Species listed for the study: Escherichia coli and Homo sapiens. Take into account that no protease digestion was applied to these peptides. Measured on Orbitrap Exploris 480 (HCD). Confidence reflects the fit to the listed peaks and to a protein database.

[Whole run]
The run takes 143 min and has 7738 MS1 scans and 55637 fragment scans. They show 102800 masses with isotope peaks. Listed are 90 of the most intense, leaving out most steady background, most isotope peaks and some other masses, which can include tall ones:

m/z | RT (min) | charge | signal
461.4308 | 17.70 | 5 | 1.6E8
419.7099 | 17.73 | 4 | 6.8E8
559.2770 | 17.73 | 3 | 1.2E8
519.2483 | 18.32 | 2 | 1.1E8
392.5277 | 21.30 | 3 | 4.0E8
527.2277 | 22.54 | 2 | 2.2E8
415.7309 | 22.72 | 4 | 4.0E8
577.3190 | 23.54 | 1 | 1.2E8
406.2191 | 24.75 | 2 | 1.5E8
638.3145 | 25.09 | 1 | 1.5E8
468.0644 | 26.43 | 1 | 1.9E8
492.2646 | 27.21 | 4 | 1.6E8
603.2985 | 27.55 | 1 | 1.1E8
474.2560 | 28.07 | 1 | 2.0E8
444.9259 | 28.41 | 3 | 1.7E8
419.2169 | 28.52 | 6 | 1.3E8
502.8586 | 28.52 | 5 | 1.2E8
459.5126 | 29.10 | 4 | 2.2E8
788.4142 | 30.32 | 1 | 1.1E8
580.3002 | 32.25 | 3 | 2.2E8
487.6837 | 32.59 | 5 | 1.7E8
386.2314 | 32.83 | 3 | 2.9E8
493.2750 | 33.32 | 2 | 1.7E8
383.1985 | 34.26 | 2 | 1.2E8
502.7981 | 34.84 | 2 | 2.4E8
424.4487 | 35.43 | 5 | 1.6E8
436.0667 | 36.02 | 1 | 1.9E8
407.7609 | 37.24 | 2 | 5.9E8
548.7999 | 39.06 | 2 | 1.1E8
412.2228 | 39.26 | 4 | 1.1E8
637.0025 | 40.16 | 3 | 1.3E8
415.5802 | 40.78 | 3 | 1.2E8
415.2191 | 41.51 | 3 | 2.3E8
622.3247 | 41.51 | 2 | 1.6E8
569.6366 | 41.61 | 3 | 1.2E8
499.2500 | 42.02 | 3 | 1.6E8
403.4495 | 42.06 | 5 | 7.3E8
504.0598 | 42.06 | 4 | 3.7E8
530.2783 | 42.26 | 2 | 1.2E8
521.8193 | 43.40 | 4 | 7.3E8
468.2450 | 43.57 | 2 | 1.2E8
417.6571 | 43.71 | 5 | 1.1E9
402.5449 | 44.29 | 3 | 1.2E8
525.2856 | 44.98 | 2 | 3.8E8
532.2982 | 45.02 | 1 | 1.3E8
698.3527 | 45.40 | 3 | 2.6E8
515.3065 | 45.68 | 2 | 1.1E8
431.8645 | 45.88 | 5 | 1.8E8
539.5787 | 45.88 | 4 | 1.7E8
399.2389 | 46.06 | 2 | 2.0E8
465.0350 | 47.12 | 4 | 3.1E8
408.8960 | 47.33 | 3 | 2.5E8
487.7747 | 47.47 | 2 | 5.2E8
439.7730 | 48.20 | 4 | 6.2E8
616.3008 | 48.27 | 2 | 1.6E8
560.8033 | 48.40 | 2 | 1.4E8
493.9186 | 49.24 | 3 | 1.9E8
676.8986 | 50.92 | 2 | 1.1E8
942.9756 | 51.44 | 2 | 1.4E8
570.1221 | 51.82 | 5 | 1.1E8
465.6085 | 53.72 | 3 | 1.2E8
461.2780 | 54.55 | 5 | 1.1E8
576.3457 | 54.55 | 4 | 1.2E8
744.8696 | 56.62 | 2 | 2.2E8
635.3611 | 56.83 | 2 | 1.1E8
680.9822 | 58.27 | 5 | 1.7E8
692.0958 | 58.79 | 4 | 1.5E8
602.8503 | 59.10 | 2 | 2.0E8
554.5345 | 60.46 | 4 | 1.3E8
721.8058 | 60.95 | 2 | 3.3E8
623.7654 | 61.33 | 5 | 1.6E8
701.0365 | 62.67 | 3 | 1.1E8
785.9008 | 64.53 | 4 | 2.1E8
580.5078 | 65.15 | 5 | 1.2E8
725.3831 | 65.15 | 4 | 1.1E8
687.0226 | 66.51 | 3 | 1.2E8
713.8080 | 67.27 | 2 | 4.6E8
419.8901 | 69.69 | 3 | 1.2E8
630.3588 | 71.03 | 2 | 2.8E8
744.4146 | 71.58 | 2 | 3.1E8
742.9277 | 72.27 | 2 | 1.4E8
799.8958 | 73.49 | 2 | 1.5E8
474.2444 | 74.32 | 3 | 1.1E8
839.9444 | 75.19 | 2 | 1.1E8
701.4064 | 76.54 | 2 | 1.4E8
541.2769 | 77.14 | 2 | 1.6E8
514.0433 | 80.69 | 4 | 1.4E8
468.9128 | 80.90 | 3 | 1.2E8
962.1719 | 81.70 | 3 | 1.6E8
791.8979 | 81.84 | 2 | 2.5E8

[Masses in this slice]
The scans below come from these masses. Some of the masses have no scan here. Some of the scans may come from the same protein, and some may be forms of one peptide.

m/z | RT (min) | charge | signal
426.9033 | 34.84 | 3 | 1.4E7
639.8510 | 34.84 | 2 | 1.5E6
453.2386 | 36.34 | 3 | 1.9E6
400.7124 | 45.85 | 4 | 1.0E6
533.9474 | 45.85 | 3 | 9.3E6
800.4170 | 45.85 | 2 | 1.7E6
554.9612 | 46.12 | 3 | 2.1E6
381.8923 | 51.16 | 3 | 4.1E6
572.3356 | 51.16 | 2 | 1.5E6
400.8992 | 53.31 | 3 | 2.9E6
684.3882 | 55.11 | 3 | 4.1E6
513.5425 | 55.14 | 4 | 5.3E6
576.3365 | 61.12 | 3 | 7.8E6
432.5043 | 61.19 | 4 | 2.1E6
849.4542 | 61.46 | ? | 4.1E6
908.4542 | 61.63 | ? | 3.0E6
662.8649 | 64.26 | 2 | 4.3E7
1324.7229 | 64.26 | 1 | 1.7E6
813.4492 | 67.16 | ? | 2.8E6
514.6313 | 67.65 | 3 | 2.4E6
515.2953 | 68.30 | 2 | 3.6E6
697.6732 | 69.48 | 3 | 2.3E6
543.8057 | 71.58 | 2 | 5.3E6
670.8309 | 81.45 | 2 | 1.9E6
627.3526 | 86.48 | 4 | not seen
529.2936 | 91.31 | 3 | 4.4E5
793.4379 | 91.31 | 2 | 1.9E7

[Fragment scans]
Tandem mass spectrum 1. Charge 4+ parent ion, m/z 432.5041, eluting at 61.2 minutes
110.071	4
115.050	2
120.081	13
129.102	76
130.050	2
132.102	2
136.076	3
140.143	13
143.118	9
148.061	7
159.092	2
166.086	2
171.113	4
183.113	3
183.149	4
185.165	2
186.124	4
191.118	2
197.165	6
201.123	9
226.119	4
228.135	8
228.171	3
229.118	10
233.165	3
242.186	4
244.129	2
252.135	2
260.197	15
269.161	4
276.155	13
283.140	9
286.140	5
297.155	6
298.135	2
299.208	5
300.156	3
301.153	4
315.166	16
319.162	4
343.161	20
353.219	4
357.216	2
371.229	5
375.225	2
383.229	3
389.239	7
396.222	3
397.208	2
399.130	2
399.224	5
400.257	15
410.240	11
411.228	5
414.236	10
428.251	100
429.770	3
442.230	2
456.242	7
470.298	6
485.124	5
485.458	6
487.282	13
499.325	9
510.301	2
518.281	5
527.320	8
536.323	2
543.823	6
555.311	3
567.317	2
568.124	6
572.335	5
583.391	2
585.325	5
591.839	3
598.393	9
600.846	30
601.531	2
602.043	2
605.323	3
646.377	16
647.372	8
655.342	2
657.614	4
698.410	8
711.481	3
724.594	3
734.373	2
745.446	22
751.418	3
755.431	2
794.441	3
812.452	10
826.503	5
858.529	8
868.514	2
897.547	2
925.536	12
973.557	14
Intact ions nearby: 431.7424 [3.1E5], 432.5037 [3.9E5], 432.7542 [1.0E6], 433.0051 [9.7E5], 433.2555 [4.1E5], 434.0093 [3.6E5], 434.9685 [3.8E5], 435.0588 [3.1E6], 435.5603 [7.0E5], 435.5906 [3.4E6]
What each peak is: 428.251: b4, 600.846: y11 2+, 745.446: y6, 343.161: int GGLD, 315.166: b3, 646.377: y5, 400.257: a4, 973.557: y8, 487.282: y8 2+, 276.155: y2, 410.240: b4-H2O, 229.118: int LD, 201.123: int LD-CO, 499.325: a5, 143.118: int GL-CO, 858.529: y7, 527.320: b5, 228.135: int GGL, 698.410: y13-NH3 2+, 148.061: y1, 389.239: y3, 297.155: b3-H2O, 543.823: y9 2+, 470.298: int IVKE, 572.335: y10 2+, 371.229: y3-H2O, 518.281: y4, 286.140: int GLD, 411.228: b4-NH3, 399.224: int GELV, 186.124: b2, 242.186: int LK, 171.113: int GL, 300.156: int GEL, 228.171: int VK, 429.770: y7 2+, 591.839: y11-H2O 2+, 130.050: y1-H2O, 115.050: int GG, 357.216: int VKE, 567.317: b6-NH3
Best match: KGELVGGLDIVKELKE
Conf.: 0.99

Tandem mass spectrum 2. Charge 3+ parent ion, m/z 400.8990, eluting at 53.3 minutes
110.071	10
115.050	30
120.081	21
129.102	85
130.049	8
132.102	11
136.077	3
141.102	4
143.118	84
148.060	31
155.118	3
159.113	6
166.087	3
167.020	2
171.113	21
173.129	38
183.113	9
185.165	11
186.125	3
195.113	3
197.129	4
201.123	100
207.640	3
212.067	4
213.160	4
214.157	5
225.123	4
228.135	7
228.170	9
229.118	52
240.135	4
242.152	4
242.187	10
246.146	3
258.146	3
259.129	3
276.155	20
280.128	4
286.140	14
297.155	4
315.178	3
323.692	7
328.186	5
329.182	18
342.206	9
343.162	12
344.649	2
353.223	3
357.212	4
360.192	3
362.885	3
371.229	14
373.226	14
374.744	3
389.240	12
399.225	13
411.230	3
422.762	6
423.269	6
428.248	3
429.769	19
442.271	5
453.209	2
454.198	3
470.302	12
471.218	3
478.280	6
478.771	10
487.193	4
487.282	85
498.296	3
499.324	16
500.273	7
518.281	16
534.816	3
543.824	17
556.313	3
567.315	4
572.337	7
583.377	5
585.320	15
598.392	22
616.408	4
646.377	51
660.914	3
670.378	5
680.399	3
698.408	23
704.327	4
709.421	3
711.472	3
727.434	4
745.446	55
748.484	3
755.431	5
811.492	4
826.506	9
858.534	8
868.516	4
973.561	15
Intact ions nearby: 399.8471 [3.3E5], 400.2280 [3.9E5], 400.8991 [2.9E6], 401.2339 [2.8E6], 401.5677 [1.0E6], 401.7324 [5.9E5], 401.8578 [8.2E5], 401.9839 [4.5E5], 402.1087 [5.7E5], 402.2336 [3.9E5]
Against scan 1, the neutral mass is about 526.31 Da lighter. Recurring here: scan 1's y5, y6, y7, y7 2+, y8, y8 2+, y9 2+ and y10 2+.
What each peak is: 487.282: y8 2+, 745.446: y6, 646.377: y5, 148.060: y1, 115.050: b2, 276.155: y2, 429.769: y7 2+, 543.824: y9 2+, 518.281: y4, 499.324: int KELK, 973.561: y8, 373.226: y6 2+, 286.140: int GLD, 371.229: y3-H2O, 399.225: int GLDI, 343.162: b4, 389.240: y3, 478.771: y8-NH3 2+, 342.206: b7 2+, 858.534: y7, 130.049: y1-H2O, 323.692: y5 2+, 572.337: y10 2+, 228.135: b3, 500.273: y4-H2O, 478.280: y8-H2O 2+, 328.186: int DIV, 357.212: int VKE, 727.434: y6-H2O, 259.129: y2-NH3, 362.885: y9 3+, 315.178: y5-NH3 2+, 258.146: y2-H2O, 534.816: y9-H2O 2+
Best match: GGLDIVKELKE
Conf.: 0.99

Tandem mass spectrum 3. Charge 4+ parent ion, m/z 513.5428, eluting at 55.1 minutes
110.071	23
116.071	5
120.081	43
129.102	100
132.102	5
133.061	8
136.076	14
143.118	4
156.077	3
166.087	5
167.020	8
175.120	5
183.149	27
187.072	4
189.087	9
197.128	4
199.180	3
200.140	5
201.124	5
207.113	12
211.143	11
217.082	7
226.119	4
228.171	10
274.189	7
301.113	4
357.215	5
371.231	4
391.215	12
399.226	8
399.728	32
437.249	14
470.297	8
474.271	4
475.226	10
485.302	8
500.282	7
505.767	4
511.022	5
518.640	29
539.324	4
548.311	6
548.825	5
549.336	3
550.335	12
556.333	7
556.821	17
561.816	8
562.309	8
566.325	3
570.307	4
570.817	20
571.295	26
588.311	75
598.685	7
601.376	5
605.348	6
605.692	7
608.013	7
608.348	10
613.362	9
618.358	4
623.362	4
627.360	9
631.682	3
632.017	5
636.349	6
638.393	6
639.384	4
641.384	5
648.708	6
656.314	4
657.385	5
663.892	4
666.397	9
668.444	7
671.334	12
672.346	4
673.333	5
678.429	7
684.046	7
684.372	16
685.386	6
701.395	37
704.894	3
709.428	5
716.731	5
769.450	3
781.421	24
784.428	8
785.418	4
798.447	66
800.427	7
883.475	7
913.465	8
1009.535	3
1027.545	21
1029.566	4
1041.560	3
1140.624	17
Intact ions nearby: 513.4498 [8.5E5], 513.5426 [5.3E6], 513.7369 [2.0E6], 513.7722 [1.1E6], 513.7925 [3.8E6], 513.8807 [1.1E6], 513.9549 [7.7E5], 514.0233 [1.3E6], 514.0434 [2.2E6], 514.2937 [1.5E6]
What each peak is: 588.311: y5, 798.447: y7, 701.395: y6, 399.728: y7 2+, 781.421: y7-NH3, 1027.545: b9, 570.817: b10 2+, 1140.624: b10, 684.372: y6-NH3, 391.215: y7-NH3 2+, 211.143: b2-NH3, 475.226: y4, 228.171: b2, 666.397: int PILRGE, 627.360: b11 2+, 561.816: b10-H2O 2+, 562.309: b10-NH3 2+, 470.297: b4, 133.061: y1, 357.215: b3, 709.428: b6-H2O, 187.072: int GE, 505.767: b9-NH3 2+, 618.358: b11-H2O 2+, 371.231: int KEL, 301.113: y3-H2O, 1009.535: b9-H2O
Best match: VKELKENGELLPILRGEN
Conf.: 0.99

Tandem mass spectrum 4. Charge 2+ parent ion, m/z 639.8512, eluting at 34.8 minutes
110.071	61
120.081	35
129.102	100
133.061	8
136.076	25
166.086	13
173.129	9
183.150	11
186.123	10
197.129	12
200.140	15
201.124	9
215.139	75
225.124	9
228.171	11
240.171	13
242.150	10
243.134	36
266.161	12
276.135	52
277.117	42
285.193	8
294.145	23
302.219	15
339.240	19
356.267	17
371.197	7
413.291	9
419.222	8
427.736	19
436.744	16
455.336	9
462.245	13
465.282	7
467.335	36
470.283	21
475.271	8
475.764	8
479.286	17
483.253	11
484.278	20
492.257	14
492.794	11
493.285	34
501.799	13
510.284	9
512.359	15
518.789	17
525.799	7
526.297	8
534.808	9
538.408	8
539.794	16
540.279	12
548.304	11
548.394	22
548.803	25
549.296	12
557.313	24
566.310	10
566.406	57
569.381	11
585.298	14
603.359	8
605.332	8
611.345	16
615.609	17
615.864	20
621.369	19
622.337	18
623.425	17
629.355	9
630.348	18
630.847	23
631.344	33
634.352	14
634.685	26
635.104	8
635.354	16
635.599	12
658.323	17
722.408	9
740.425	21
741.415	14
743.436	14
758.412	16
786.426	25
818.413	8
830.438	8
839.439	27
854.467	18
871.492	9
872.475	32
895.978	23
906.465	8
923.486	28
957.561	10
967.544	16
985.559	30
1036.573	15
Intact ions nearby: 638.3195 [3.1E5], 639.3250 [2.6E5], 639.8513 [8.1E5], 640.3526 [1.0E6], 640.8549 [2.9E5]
What each peak is: 215.139: a2, 110.071: imm H, 276.135: y2-H2O, 277.117: y2-NH3, 243.134: b2, 120.081: imm F, 493.285: int KHNI, 631.344: prec-NH3 2+, 872.475: b7, 985.559: b8, 923.486: y7, 786.426: y6, 548.803: b9-NH3 2+, 557.313: b9 2+, 630.847: prec-H2O 2+, 294.145: y2, 740.425: b6-H2O, 484.278: b8-H2O 2+, 621.369: b5, 427.736: b7-H2O 2+, 854.467: b7-H2O, 518.789: y8 2+, 436.744: b7 2+, 967.544: b8-H2O, 1036.573: y8, 462.245: y7 2+, 166.086: y1, 266.161: int HK, 548.304: b9-H2O 2+, 957.561: a8, 242.150: int IQ, 225.124: b2-H2O, 475.271: b4-H2O, 603.359: b5-H2O, 906.465: y7-NH3
Best match: EILHKHNIQF
Conf.: 0.99

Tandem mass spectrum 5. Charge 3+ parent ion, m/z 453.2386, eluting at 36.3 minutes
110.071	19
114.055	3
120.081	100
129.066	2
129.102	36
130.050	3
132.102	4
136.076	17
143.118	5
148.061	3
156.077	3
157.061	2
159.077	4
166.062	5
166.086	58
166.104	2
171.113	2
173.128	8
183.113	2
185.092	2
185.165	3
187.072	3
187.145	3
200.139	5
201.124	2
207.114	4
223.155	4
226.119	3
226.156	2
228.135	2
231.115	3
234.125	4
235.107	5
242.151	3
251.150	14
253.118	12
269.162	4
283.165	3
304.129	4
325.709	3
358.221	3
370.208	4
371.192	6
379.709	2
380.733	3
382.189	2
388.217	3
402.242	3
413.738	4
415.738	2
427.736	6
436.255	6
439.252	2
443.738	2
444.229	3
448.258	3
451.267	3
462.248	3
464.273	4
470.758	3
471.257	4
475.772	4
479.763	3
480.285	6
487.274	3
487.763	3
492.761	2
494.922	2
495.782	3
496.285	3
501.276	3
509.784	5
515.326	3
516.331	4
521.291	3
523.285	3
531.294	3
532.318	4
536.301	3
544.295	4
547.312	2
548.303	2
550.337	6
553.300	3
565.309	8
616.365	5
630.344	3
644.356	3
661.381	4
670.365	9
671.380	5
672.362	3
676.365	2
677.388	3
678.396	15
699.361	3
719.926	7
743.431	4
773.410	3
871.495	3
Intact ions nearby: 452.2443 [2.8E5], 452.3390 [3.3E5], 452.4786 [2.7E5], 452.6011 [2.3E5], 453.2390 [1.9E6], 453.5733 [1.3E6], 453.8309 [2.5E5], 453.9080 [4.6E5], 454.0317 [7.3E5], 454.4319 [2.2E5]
What each peak is: 120.081: imm F, 166.086: y1, 110.071: imm H, 251.150: b2, 253.118: y2, 427.736: b7-NH3 2+, 235.107: y2-H2O, 200.139: int NI-CO, 509.784: b8 2+, 223.155: a2, 544.295: b9-H2O 2+, 743.431: b6, 871.495: b7, 242.151: int IQ, 501.276: b8-NH3 2+, 630.344: b5, 553.300: b9 2+, 228.135: int NI
Best match: LHKHNIQFSSF
Conf.: 0.98

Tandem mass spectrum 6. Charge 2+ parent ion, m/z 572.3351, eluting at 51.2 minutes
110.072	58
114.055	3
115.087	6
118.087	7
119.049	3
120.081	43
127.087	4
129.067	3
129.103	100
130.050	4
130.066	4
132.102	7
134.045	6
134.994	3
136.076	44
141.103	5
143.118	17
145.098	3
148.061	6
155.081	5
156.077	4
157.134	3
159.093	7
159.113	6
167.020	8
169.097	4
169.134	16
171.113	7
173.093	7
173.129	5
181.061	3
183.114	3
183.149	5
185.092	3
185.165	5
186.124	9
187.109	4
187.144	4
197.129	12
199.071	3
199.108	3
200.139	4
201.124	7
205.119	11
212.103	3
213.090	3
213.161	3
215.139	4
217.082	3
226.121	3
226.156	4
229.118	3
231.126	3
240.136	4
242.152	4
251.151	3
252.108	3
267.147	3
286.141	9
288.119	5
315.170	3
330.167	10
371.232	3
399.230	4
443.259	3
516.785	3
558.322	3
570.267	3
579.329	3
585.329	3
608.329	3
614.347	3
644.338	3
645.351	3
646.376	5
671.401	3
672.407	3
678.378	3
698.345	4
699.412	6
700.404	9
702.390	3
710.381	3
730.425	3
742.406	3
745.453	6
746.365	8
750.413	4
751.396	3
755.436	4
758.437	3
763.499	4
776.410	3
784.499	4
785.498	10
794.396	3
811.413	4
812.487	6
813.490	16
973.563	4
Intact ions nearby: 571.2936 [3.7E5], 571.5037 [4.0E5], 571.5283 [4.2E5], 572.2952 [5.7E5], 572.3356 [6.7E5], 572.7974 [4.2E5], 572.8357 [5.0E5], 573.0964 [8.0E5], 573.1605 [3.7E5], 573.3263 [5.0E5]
Compared with scan 2, this peptide measures about 57.02 Da lighter. Shared peaks include that scan's y1, y5, y6 and y8. Shifted by that mass: scan 2's b3 to 171.113 (b2 here), b4 to 286.141 (b3 here).
What each peak is: 143.118: a2, 286.141: b3, 171.113: b2, 148.061: y1, 745.453: y6, 646.376: y5, 973.563: y8, 399.230: b4, 130.050: y1-H2O, 755.436: b7, 371.232: y3-H2O
Best match: GLDIVKELKE
Conf.: 0.90

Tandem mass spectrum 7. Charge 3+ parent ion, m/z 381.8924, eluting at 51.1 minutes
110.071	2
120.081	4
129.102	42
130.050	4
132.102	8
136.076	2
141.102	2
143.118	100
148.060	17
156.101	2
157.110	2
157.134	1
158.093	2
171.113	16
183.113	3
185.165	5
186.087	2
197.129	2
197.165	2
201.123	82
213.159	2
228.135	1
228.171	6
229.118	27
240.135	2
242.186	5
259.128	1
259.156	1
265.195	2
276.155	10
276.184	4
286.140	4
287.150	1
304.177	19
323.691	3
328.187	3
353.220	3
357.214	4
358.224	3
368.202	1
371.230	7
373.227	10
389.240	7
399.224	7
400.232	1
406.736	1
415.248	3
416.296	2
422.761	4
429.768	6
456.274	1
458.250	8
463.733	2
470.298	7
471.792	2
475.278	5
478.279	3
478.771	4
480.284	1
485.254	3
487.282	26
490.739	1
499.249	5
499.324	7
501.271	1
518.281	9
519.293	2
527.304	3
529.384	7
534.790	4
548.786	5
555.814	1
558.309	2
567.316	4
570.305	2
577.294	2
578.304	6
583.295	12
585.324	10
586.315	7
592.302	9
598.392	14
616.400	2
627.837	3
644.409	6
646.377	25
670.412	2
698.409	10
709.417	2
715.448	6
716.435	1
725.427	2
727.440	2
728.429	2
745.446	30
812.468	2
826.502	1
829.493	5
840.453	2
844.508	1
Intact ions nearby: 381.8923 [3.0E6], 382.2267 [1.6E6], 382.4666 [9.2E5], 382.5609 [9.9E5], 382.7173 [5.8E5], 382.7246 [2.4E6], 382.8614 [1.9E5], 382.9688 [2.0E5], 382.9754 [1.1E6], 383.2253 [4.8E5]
Same neutral mass as scan 6, at another charge and at about the same time. Recurring here: scan 6's b2, b3, b4, y1, y5 and y6.
What each peak is: 143.118: a2, 201.123: int LD-CO, 745.446: y6, 229.118: int LD, 487.282: y8 2+, 646.377: y5, 148.060: y1, 171.113: b2, 276.155: y2, 373.227: y6 2+, 518.281: y4, 371.230: y3-H2O, 389.240: y3, 470.298: int IVKE, 499.324: int KELK, 399.224: b4, 429.768: y7 2+, 228.171: int VK, 242.186: int LK, 185.165: int IV-CO, 357.214: int VKE, 478.771: y8-NH3 2+, 286.140: b3, 130.050: y1-H2O, 328.187: int DIV, 323.691: y5 2+, 478.279: y8-H2O 2+, 727.440: y6-H2O, 213.159: int IV, 480.284: b5-H2O, 259.128: y2-NH3
Best match: GLDIVKELKE
Conf.: 0.99
Likely co-fragmented peptide: RFPGQLNADLRKL/4 at m/z 382.72, with 132.102: y1, 304.177: b2, 416.296: y3, 458.250: b4, 529.384: y4, 644.409: y5, 715.448: y6, 829.493: y7

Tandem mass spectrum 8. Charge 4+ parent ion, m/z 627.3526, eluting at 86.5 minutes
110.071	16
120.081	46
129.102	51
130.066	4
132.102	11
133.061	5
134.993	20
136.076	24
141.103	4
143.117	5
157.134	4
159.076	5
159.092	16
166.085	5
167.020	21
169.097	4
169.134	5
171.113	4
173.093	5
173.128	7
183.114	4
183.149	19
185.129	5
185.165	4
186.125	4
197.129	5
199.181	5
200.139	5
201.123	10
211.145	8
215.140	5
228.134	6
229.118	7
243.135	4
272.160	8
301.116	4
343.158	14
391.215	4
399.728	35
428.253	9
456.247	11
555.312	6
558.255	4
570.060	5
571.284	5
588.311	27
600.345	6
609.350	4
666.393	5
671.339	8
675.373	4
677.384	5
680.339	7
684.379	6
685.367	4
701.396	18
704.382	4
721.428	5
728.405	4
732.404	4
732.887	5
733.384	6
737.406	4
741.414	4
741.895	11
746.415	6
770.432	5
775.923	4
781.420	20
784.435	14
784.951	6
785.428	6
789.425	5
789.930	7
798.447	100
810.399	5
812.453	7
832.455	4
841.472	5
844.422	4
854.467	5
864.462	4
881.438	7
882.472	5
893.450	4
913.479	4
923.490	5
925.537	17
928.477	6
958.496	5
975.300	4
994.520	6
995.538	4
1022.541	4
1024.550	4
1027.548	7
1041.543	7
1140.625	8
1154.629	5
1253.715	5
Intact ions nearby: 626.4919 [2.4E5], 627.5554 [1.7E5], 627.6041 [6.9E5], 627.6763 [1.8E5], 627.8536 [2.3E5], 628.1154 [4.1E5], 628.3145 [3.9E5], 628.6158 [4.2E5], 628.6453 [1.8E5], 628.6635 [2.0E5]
Against scan 3, this peptide measures about 455.24 Da heavier. Shared peaks include scan 3's y1, y5, y6, y7 and y7 2+. Shifted by that mass: that scan's b3 to 812.453 (b8 here), b4 to 925.537 (b9 here).
What each peak is: 798.447: y7, 399.728: y7 2+, 588.311: y5, 781.420: y7-NH3, 701.396: y6, 925.537: b9, 343.158: b4, 456.247: b5, 741.895: b14 2+, 428.253: a5, 789.930: b15-NH3 2+, 812.453: b8, 555.312: b6, 228.134: b3, 733.384: b14-NH3 2+, 666.393: int PILRGE, 789.425: b15-H2O 2+, 133.061: y1, 571.284: y5-NH3, 200.139: a3, 732.887: b14-H2O 2+, 391.215: y7-NH3 2+, 301.116: y3-H2O
Best match: GGLDIVKELKENGELLPILRGEN
Conf.: 0.99

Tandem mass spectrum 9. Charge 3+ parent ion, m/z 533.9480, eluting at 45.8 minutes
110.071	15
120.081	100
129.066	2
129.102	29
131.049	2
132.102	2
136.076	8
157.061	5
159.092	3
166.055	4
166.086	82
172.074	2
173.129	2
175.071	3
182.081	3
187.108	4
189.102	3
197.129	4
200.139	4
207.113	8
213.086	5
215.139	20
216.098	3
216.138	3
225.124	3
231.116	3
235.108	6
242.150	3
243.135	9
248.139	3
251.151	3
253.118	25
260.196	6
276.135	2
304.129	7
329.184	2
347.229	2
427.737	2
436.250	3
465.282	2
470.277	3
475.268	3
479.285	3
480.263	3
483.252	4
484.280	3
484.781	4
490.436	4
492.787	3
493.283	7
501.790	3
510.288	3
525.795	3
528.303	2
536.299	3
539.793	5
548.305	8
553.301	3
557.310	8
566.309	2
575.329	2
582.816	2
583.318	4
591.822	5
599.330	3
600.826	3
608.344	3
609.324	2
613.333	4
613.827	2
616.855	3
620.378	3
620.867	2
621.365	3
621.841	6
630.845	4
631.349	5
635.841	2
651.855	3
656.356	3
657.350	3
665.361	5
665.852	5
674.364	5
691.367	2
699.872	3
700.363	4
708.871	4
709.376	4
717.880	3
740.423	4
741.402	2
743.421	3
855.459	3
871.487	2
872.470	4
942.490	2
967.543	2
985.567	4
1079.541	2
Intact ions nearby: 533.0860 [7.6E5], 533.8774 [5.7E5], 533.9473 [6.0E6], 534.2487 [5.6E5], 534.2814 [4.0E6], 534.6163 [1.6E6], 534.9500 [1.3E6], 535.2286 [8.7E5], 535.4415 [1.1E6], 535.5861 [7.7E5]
Relative to scan 5, the neutral mass is about 242.13 Da heavier. Shared peaks include scan 5's y1 and y2. Shifted by that mass, divided by the ion's charge: that scan's b2 to 493.283 (b4 here), b5 to 872.470 (b7 here), b6 to 985.567 (b8 here), b8 2+ to 630.845 (b10 2+ here), b9 2+ to 674.364 (b11 2+ here).
What each peak is: 120.081: imm F, 166.086: y1, 253.118: y2, 215.139: a2, 110.071: imm H, 243.135: b2, 548.305: b9-H2O 2+, 557.310: b9 2+, 493.283: b4, 235.108: y2-H2O, 621.841: b10-H2O 2+, 631.349: b10 2+ 13C, 665.361: b11-H2O 2+, 674.364: b11 2+, 665.852: b11-NH3 2+, 157.061: int SS-H2O, 630.845: b10 2+, 709.376: b12-NH3 2+, 872.470: b7, 985.567: b8, 708.871: b12-H2O 2+, 740.423: b6-H2O, 717.880: b12 2+, 621.365: b5, 475.268: b4-H2O, 484.280: b8-H2O 2+, 248.139: int QF-CO, 855.459: b7-NH3, 225.124: b2-H2O, 175.071: int SS, 242.150: int IQ, 251.151: int LH, 427.737: b7-H2O 2+, 741.402: b6-NH3, 276.135: int QF, 465.282: a4, 967.543: b8-H2O
Best match: EILHKHNIQFSSF
Conf.: 0.99

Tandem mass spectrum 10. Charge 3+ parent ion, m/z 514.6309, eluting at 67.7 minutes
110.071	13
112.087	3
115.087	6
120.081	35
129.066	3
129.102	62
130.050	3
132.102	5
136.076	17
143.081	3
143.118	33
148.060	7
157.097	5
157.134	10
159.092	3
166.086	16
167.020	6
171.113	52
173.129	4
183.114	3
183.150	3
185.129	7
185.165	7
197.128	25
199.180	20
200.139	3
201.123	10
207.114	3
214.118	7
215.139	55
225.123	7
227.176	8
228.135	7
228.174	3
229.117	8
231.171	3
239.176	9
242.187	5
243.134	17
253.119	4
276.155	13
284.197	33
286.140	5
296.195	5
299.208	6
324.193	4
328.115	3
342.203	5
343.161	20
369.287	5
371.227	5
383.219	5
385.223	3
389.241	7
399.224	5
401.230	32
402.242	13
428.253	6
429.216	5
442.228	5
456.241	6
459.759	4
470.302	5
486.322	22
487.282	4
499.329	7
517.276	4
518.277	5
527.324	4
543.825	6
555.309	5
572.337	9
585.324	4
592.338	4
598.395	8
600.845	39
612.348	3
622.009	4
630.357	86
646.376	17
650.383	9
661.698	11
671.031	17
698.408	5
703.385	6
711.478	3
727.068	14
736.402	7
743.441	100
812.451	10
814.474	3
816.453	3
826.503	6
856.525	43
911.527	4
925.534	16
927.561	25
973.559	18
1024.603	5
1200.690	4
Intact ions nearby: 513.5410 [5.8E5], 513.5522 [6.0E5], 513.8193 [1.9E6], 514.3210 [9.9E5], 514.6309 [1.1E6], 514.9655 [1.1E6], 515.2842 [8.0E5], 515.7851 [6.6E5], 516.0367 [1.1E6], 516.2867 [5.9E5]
Relative to scan 1, this peptide measures about 185.12 Da lighter. The peaks in common include scan 1's y3, y4, y5, y8, y8 2+, y9 2+, y10 2+ and y11 2+. Moved by the same mass: scan 1's b4 to 243.134 (b2 here), b5 to 342.203 (b3 here).
What each peak is: 215.139: a2, 600.845: y11 2+, 343.161: int GGLD, 973.559: y8, 243.134: b2, 646.376: y5, 276.155: y2, 650.383: y12 2+, 572.337: y10 2+, 214.118: int VGG, 148.060: y1, 225.123: b2-H2O, 228.135: int GGL, 389.241: y3, 456.241: b5, 543.825: y9 2+, 428.253: a5, 286.140: int GLD, 698.408: y13-NH3 2+, 342.203: b3, 399.224: b4, 518.277: y4, 371.227: y3-H2O, 1024.603: b10, 592.338: y11-NH3 2+, 487.282: y8 2+, 1200.690: y11, 324.193: b3-H2O, 130.050: y1-H2O
Best match: ELVGGLDIVKELKE
Conf.: 0.99

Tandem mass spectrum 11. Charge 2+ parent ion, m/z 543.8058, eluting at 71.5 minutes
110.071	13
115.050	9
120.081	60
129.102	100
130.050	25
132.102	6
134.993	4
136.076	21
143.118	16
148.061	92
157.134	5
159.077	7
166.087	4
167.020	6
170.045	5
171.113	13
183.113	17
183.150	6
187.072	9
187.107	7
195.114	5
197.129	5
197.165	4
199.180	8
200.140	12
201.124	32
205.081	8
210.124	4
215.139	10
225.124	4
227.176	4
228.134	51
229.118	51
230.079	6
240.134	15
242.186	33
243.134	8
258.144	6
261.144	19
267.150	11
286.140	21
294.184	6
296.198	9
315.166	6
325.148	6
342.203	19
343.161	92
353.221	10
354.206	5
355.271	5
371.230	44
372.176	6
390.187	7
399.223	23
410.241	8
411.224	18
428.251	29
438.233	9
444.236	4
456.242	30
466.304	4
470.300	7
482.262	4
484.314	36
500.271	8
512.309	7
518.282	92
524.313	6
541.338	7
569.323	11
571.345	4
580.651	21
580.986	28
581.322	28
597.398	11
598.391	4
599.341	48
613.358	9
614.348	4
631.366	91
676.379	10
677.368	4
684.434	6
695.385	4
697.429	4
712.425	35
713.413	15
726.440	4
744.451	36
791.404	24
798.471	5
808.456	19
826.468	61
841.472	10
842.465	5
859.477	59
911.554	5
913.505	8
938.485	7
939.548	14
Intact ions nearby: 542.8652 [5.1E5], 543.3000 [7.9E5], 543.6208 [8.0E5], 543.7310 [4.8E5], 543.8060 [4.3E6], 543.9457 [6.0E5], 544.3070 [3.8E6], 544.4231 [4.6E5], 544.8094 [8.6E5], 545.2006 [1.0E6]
What each peak is: 343.161: b4, 148.061: y1, 518.282: y4, 631.366: y5, 826.468: b8, 859.477: y7, 229.118: int LD, 228.134: b3, 371.230: int IKE, 484.314: int IIKE, 744.451: y6, 242.186: int IK, 201.124: int LD-CO, 456.242: b5, 428.251: a5, 130.050: y1-H2O, 399.223: int GLDI, 286.140: int GLD, 261.144: y2, 342.203: int LDI, 808.456: b8-H2O, 143.118: int GL-CO, 240.134: int KE-H2O, 939.548: b9, 171.113: int GL, 200.140: a3, 353.221: int IKE-H2O, 841.472: y7-H2O, 438.233: b5-H2O, 115.050: b2, 613.358: y5-H2O, 243.134: y2-H2O, 500.271: y4-H2O, 199.180: int II-CO, 470.300: int DIIK, 390.187: y3, 325.148: b4-H2O, 258.144: int KE, 315.166: a4, 372.176: y3-H2O, 798.471: a8, 911.554: a9, 355.271: int IIK, 726.440: y6-H2O, 697.429: b7, 210.124: b3-H2O, 227.176: int II
Best match: GGLDIIKELE
Conf.: 0.99

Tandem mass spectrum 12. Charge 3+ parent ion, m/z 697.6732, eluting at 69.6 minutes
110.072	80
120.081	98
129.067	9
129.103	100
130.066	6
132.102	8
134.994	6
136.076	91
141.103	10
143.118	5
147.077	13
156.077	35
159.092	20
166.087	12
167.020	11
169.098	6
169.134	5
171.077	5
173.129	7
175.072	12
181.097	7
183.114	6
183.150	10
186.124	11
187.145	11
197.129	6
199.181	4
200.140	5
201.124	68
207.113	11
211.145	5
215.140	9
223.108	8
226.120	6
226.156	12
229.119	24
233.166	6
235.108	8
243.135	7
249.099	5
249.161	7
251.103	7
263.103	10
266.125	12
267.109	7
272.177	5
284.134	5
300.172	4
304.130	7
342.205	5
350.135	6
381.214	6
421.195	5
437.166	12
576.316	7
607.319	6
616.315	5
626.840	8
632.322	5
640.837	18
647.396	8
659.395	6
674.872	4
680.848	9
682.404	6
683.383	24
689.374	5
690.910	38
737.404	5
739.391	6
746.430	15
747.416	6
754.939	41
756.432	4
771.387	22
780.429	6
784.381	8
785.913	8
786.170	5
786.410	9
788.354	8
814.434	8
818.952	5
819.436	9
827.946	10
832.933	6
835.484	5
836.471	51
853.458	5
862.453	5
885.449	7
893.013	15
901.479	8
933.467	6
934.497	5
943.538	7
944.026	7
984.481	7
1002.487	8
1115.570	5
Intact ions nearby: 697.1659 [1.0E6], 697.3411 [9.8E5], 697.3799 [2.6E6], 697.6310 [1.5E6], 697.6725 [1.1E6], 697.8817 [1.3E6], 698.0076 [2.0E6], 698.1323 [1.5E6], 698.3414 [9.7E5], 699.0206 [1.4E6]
What each peak is: 120.081: imm F, 136.076: imm Y, 771.387: y13 2+, 147.077: a2, 175.072: b2, 437.166: b4, 235.108: y2-H2O, 1002.487: y17 2+, 885.449: y15 2+, 304.130: b3-H2O, 350.135: int SFD, 381.214: y3, 835.484: y7
Best match: SSFDIFSDEEVRQGLKAY
Conf.: 0.90

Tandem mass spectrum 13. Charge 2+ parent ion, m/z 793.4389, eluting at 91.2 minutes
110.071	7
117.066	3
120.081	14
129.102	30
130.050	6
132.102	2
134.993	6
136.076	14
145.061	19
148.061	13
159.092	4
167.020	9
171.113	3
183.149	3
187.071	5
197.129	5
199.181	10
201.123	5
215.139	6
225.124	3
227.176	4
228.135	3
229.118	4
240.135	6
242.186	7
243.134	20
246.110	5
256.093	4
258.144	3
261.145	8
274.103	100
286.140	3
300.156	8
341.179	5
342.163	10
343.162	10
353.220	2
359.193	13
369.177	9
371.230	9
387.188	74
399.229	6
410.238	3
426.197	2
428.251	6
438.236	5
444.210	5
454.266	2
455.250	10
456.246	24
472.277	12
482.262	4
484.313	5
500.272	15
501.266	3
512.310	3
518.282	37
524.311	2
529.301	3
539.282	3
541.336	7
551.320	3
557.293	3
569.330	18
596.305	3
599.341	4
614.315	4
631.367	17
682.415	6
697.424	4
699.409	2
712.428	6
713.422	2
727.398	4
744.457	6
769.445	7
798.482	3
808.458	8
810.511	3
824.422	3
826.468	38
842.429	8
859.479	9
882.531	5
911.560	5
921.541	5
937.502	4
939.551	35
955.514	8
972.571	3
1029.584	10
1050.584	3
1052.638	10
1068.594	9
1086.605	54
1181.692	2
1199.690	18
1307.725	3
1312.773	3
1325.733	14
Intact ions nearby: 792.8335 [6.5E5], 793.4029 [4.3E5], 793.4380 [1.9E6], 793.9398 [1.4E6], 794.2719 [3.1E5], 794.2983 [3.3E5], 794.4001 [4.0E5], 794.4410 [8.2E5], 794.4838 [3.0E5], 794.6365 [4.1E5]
Against scan 11, the neutral mass is about 499.27 Da heavier. Recurring here: that scan's y1, y2, y4, y5, y6 and y7. Moved by the same mass: that scan's b2 to 614.315 (b7 here), b3 to 727.398 (b8 here), b4 to 842.429 (b9 here), b5 to 955.514 (b10 here), b8 to 1325.733 (b13 here).
What each peak is: 274.103: b3, 387.188: b4, 1086.605: y10, 518.282: y4, 243.134: y2-H2O, 145.061: b2, 1199.690: y11, 631.367: y5, 500.272: b5, 1325.733: b13, 359.193: a4, 148.061: y1, 472.277: a5, 343.162: int GGLD, 199.181: int LI-CO, 1029.584: y9, 1068.594: b11, 859.479: y7, 371.230: int IKE, 369.177: b4-H2O, 261.145: y2, 300.156: int GEL, 842.429: b9, 955.514: b10, 242.186: int IK, 240.135: int KE-H2O, 744.457: y6, 130.050: y1-H2O, 187.071: int GE, 484.313: int IIKE, 201.123: int LD-CO, 246.110: a3, 227.176: int LI, 229.118: int LD, 482.262: b5-H2O, 614.315: b7, 727.398: b8, 256.093: b3-H2O, 937.502: b10-H2O, 1307.725: b13-H2O, 557.293: b6, 258.144: int KE, 117.066: a2, 1312.773: y12, 824.422: b9-H2O, 972.571: y8, 171.113: int IG, 596.305: b7-H2O, 286.140: int GLD, 539.282: b6-H2O, 228.135: int IGG, 529.301: a6, 1050.584: b11-H2O, 353.220: int IKE-H2O, 699.409: a8
Best match: SGELIGGLDIIKELE
Conf.: 0.99

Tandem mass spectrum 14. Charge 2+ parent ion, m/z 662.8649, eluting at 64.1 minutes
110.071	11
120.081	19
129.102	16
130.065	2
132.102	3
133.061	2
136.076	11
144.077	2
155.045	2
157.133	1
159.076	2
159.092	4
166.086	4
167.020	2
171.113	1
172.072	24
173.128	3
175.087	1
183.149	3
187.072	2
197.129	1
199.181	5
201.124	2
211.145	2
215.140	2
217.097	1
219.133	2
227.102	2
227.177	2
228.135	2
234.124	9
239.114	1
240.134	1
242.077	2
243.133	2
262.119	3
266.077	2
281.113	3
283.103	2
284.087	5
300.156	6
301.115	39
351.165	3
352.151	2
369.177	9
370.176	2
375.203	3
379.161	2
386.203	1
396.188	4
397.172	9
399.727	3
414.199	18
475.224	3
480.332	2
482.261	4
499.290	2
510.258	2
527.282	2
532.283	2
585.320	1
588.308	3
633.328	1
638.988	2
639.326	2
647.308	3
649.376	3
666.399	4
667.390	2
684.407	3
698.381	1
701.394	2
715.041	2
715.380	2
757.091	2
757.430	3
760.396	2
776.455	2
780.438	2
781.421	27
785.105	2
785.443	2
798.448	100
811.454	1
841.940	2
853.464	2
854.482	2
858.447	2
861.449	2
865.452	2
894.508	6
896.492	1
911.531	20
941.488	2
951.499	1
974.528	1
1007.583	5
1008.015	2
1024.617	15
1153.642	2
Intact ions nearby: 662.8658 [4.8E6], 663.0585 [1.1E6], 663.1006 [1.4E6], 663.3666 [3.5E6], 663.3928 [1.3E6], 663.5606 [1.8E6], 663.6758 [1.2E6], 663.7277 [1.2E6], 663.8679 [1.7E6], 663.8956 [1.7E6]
Compared with scan 3, the neutral mass is about 726.43 Da lighter. Shared peaks include scan 3's y1, y4, y5, y6, y7 and y7 2+. Moved by the same mass: scan 3's b9 to 301.115 (b3 here), b10 to 414.199 (b4 here).
What each peak is: 798.448: y7, 301.115: b3, 781.421: y7-NH3, 172.072: b2, 911.531: y8, 414.199: b4, 1024.617: y9, 397.172: b4-NH3, 894.508: y8-NH3, 300.156: int GEL, 199.181: int LL-CO, 1007.583: y9-NH3, 284.087: b3-NH3, 396.188: b4-H2O, 588.308: y5, 399.727: y7 2+, 183.149: int LP-CO, 475.224: y4, 243.133: int EL, 187.072: int GE, 144.077: a2, 701.394: y6, 155.045: b2-NH3, 215.140: int EL-CO, 227.177: int LL, 133.061: y1, 499.290: a5, 780.438: y7-H2O, 510.258: b5-NH3, 527.282: b5, 211.145: int LP, 159.076: int GE-CO, 480.332: int PILR, 283.103: b3-H2O, 386.203: a4
Best match: NGELLPILRGEN
Conf.: 0.99

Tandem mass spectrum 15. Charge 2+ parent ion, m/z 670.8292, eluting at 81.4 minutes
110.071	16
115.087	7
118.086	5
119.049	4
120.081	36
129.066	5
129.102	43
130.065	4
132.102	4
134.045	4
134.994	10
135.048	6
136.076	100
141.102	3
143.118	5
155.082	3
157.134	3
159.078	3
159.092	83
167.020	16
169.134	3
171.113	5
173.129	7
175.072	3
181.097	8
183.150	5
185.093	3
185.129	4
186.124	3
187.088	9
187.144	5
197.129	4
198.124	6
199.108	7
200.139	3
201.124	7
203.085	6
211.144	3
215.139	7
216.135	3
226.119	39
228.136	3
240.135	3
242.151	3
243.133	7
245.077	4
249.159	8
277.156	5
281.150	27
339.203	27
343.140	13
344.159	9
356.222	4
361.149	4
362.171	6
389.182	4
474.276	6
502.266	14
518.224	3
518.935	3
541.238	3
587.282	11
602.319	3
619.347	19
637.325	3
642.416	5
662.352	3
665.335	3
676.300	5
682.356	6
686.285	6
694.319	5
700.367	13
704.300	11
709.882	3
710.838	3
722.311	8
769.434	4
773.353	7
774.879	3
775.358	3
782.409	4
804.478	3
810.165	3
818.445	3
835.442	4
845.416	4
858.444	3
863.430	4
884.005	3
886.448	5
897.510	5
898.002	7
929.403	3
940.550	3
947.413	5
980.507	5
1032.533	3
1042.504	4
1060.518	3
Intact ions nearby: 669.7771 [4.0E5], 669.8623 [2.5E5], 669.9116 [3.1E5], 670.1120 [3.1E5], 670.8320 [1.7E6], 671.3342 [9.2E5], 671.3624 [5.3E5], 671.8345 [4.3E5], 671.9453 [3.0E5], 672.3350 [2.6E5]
What each peak is: 136.076: imm Y, 159.092: imm W, 339.203: int PQL, 281.150: y2, 619.347: y5, 502.266: int YPQL, 343.140: b3-H2O, 700.367: int PTYPQL, 704.300: b6-H2O, 587.282: int PTYPQ, 344.159: int PTY-H2O, 722.311: b6, 362.171: int PTY, 947.413: b8, 694.319: a6, 118.086: y1, 980.507: y8, 782.409: y6, 389.182: int YPQ, 1042.504: b9-H2O, 361.149: b3, 602.319: y5-NH3, 1060.518: b9, 175.072: b2, 929.403: b8-H2O, 541.238: b5-H2O
Best match: SSWPTYPQLYV
Conf.: 0.99

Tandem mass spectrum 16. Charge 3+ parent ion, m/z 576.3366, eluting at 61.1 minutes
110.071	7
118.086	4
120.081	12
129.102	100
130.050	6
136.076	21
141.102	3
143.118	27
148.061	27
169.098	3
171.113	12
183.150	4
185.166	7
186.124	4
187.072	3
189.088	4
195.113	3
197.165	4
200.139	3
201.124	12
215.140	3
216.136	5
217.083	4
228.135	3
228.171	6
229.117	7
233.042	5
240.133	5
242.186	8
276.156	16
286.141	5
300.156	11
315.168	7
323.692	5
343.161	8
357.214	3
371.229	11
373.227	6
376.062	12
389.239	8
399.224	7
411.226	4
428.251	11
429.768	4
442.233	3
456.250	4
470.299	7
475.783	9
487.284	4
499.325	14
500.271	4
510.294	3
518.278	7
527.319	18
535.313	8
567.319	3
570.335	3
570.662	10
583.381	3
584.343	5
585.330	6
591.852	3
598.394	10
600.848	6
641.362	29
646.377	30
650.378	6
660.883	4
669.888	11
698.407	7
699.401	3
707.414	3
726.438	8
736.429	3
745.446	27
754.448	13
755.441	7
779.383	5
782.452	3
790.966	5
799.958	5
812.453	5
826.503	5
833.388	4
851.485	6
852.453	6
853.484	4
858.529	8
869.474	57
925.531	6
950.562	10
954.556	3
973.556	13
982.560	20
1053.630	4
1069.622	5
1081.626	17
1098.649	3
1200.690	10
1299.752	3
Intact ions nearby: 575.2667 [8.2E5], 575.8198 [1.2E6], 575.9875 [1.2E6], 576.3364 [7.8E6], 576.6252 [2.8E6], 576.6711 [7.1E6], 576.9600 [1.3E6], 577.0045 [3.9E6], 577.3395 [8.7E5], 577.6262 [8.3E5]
Same neutral mass as scan 1, at another charge and at about the same time. The peaks in common include that scan's y4, y5, y6, y7, y7 2+, y8, y8 2+ and y11 2+.
What each peak is: 869.474: b9, 646.377: y5, 641.362: b7, 143.118: int GL-CO, 148.061: y1, 745.446: y6, 982.560: b10, 527.319: b5, 1081.626: b11, 276.156: y2, 499.325: a5, 973.556: y8, 754.448: b8, 201.124: int LD-CO, 171.113: int GL, 371.229: y3-H2O, 669.888: b13 2+, 428.251: b4, 300.156: int GEL, 570.662: prec-NH3 3+, 1200.690: y11, 242.186: int LK, 726.438: b14 2+, 343.161: int GGLD, 389.239: y3, 858.529: y7, 535.313: y9-NH3 2+, 518.278: y4, 229.117: int LD, 470.299: int IVKE, 698.407: y13-NH3 2+, 315.168: b3, 399.224: int GELV, 130.050: y1-H2O, 373.227: y6 2+, 852.453: b9-NH3, 228.171: int VK, 650.378: y12 2+, 600.848: y11 2+, 584.343: b6, 323.692: y5 2+, 286.141: int GLD, 1069.622: y9-NH3, 799.958: y15 2+, 429.768: y7 2+, 487.284: y8 2+, 1053.630: a11, 186.124: b2, 660.883: b13-H2O 2+, 500.271: y4-H2O, 411.226: b4-NH3, 954.556: a10, 736.429: b8-H2O, 187.072: int GE, 567.319: b6-NH3, 228.135: int GGL, 570.335: prec-H2O 3+, 169.098: b2-NH3, 1299.752: y12, 357.214: int VKE, 510.294: b5-NH3
Best match: KGELVGGLDIVKELKE
Conf.: 0.99

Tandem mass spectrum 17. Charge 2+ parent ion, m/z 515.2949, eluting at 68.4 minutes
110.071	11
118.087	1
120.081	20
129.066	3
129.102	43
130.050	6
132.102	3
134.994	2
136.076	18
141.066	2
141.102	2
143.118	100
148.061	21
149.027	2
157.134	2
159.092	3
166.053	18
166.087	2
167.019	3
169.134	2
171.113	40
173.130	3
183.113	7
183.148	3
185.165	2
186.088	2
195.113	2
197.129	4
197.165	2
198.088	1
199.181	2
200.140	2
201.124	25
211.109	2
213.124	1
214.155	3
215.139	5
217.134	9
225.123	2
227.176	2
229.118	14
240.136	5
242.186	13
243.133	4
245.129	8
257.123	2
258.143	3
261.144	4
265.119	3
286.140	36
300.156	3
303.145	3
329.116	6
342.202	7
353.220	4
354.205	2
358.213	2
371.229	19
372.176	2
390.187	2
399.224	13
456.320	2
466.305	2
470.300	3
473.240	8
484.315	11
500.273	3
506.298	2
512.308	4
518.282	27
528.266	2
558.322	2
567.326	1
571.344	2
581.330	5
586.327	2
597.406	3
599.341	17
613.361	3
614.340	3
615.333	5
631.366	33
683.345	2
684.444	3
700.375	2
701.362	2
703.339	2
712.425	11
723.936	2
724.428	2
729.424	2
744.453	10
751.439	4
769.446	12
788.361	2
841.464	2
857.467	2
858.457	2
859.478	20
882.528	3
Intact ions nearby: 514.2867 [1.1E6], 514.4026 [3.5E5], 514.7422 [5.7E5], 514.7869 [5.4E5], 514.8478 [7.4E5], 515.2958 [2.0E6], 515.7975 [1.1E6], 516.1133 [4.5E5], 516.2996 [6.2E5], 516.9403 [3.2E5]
Compared with scan 11, the neutral mass is about 57.02 Da lighter. Recurring here: scan 11's y1, y2, y3, y4, y5, y6 and y7. Shifted by that mass: scan 11's b3 to 171.113 (b2 here), b4 to 286.140 (b3 here), b5 to 399.224 (b4 here), b8 to 769.446 (b7 here), b9 to 882.528 (b8 here).
What each peak is: 143.118: a2, 171.113: b2, 286.140: b3, 631.366: y5, 518.282: y4, 201.124: int LD-CO, 148.061: y1, 859.478: y7, 371.229: a4, 229.118: int LD, 399.224: b4, 242.186: int IK, 769.446: b7, 484.315: a5, 744.453: y6, 342.202: int LDI, 130.050: y1-H2O, 243.133: y2-H2O, 512.308: b5, 261.144: y2, 751.439: b7-H2O, 470.300: int DIIK, 882.528: b8, 500.273: y4-H2O, 614.340: y5-NH3, 613.361: y5-H2O, 258.143: a3, 841.464: y7-H2O, 390.187: y3, 199.181: int II-CO, 372.176: y3-H2O, 227.176: int II
Best match: GLDIIKELE
Conf.: 0.99

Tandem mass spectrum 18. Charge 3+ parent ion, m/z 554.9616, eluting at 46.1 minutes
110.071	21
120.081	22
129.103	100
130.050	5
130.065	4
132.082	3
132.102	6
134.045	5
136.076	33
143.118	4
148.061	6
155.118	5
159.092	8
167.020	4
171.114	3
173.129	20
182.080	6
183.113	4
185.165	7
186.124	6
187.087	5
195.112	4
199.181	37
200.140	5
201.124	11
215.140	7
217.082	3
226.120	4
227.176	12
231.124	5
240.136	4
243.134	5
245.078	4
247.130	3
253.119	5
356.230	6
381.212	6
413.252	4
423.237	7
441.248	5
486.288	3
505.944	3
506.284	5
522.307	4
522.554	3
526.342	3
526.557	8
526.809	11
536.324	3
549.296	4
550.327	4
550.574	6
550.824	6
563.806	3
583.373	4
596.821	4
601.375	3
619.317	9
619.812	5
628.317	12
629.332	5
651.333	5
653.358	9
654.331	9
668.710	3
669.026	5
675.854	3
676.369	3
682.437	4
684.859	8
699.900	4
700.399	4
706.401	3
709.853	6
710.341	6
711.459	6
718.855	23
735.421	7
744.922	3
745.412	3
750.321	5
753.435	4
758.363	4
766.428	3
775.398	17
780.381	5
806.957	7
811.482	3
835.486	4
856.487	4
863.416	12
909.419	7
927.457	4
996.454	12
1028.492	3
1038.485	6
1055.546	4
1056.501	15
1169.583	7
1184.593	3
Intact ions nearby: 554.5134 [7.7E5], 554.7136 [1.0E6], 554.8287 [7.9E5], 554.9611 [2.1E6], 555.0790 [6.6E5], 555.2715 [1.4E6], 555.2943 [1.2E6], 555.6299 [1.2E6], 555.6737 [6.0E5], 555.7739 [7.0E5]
What each peak is: 199.181: a2, 136.076: imm Y, 718.855: y12 2+, 775.398: y13 2+, 227.176: b2, 654.331: y11 2+, 1169.583: b10, 182.080: y1, 381.212: y3, 709.853: y12-H2O 2+, 710.341: y12-NH3 2+, 253.119: y2, 835.486: y7, 596.821: y10 2+
Best match: ILEDEEVRQGLKAY
Conf.: 0.99

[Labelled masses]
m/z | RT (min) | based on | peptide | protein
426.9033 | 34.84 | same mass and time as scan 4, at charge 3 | EILHKHNIQF | GLRX3
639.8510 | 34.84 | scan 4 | EILHKHNIQF | GLRX3
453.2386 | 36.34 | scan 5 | LHKHNIQFSSF | GLRX3
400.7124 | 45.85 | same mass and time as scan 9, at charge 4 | EILHKHNIQFSSF | GLRX3
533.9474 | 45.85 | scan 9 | EILHKHNIQFSSF | GLRX3
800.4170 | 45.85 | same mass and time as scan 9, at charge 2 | EILHKHNIQFSSF | GLRX3
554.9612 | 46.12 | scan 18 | ILEDEEVRQGLKAY | GLRX3
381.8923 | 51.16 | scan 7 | GLDIVKELKE | GLRX3
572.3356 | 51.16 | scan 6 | GLDIVKELKE | GLRX3
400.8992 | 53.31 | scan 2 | GGLDIVKELKE | GLRX3
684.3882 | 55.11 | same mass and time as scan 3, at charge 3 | VKELKENGELLPILRGEN | GLRX3
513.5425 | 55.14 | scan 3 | VKELKENGELLPILRGEN | GLRX3
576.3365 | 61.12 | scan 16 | KGELVGGLDIVKELKE | GLRX3
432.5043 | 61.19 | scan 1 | KGELVGGLDIVKELKE | GLRX3
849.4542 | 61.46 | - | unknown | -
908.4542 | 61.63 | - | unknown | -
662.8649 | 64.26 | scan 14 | NGELLPILRGEN | GLRX3
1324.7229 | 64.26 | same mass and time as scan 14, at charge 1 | NGELLPILRGEN | GLRX3
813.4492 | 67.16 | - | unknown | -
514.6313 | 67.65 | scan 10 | ELVGGLDIVKELKE | GLRX3
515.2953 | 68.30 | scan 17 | GLDIIKELE | GLRX3
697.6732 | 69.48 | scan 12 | SSFDIFSDEEVRQGLKAY | GLRX3
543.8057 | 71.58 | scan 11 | GGLDIIKELE | GLRX3
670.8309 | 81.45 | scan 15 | SSWPTYPQLYV | GLRX3
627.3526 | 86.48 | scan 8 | GGLDIVKELKENGELLPILRGEN | GLRX3
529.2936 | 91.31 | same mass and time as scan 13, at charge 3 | SGELIGGLDIIKELE | GLRX3
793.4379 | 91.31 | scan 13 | SGELIGGLDIIKELE | GLRX3

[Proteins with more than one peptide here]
- Scans 1, 2, 3, 4, 5, 6, 7, 8, 9, 10, 11, 12, 13, 14, 15, 16, 17 and 18: 16 peptides of Glutaredoxin-3 (GLRX3, O76003). These scans cover residues 167-220, 283-296 and 308-335 of its 335 residues.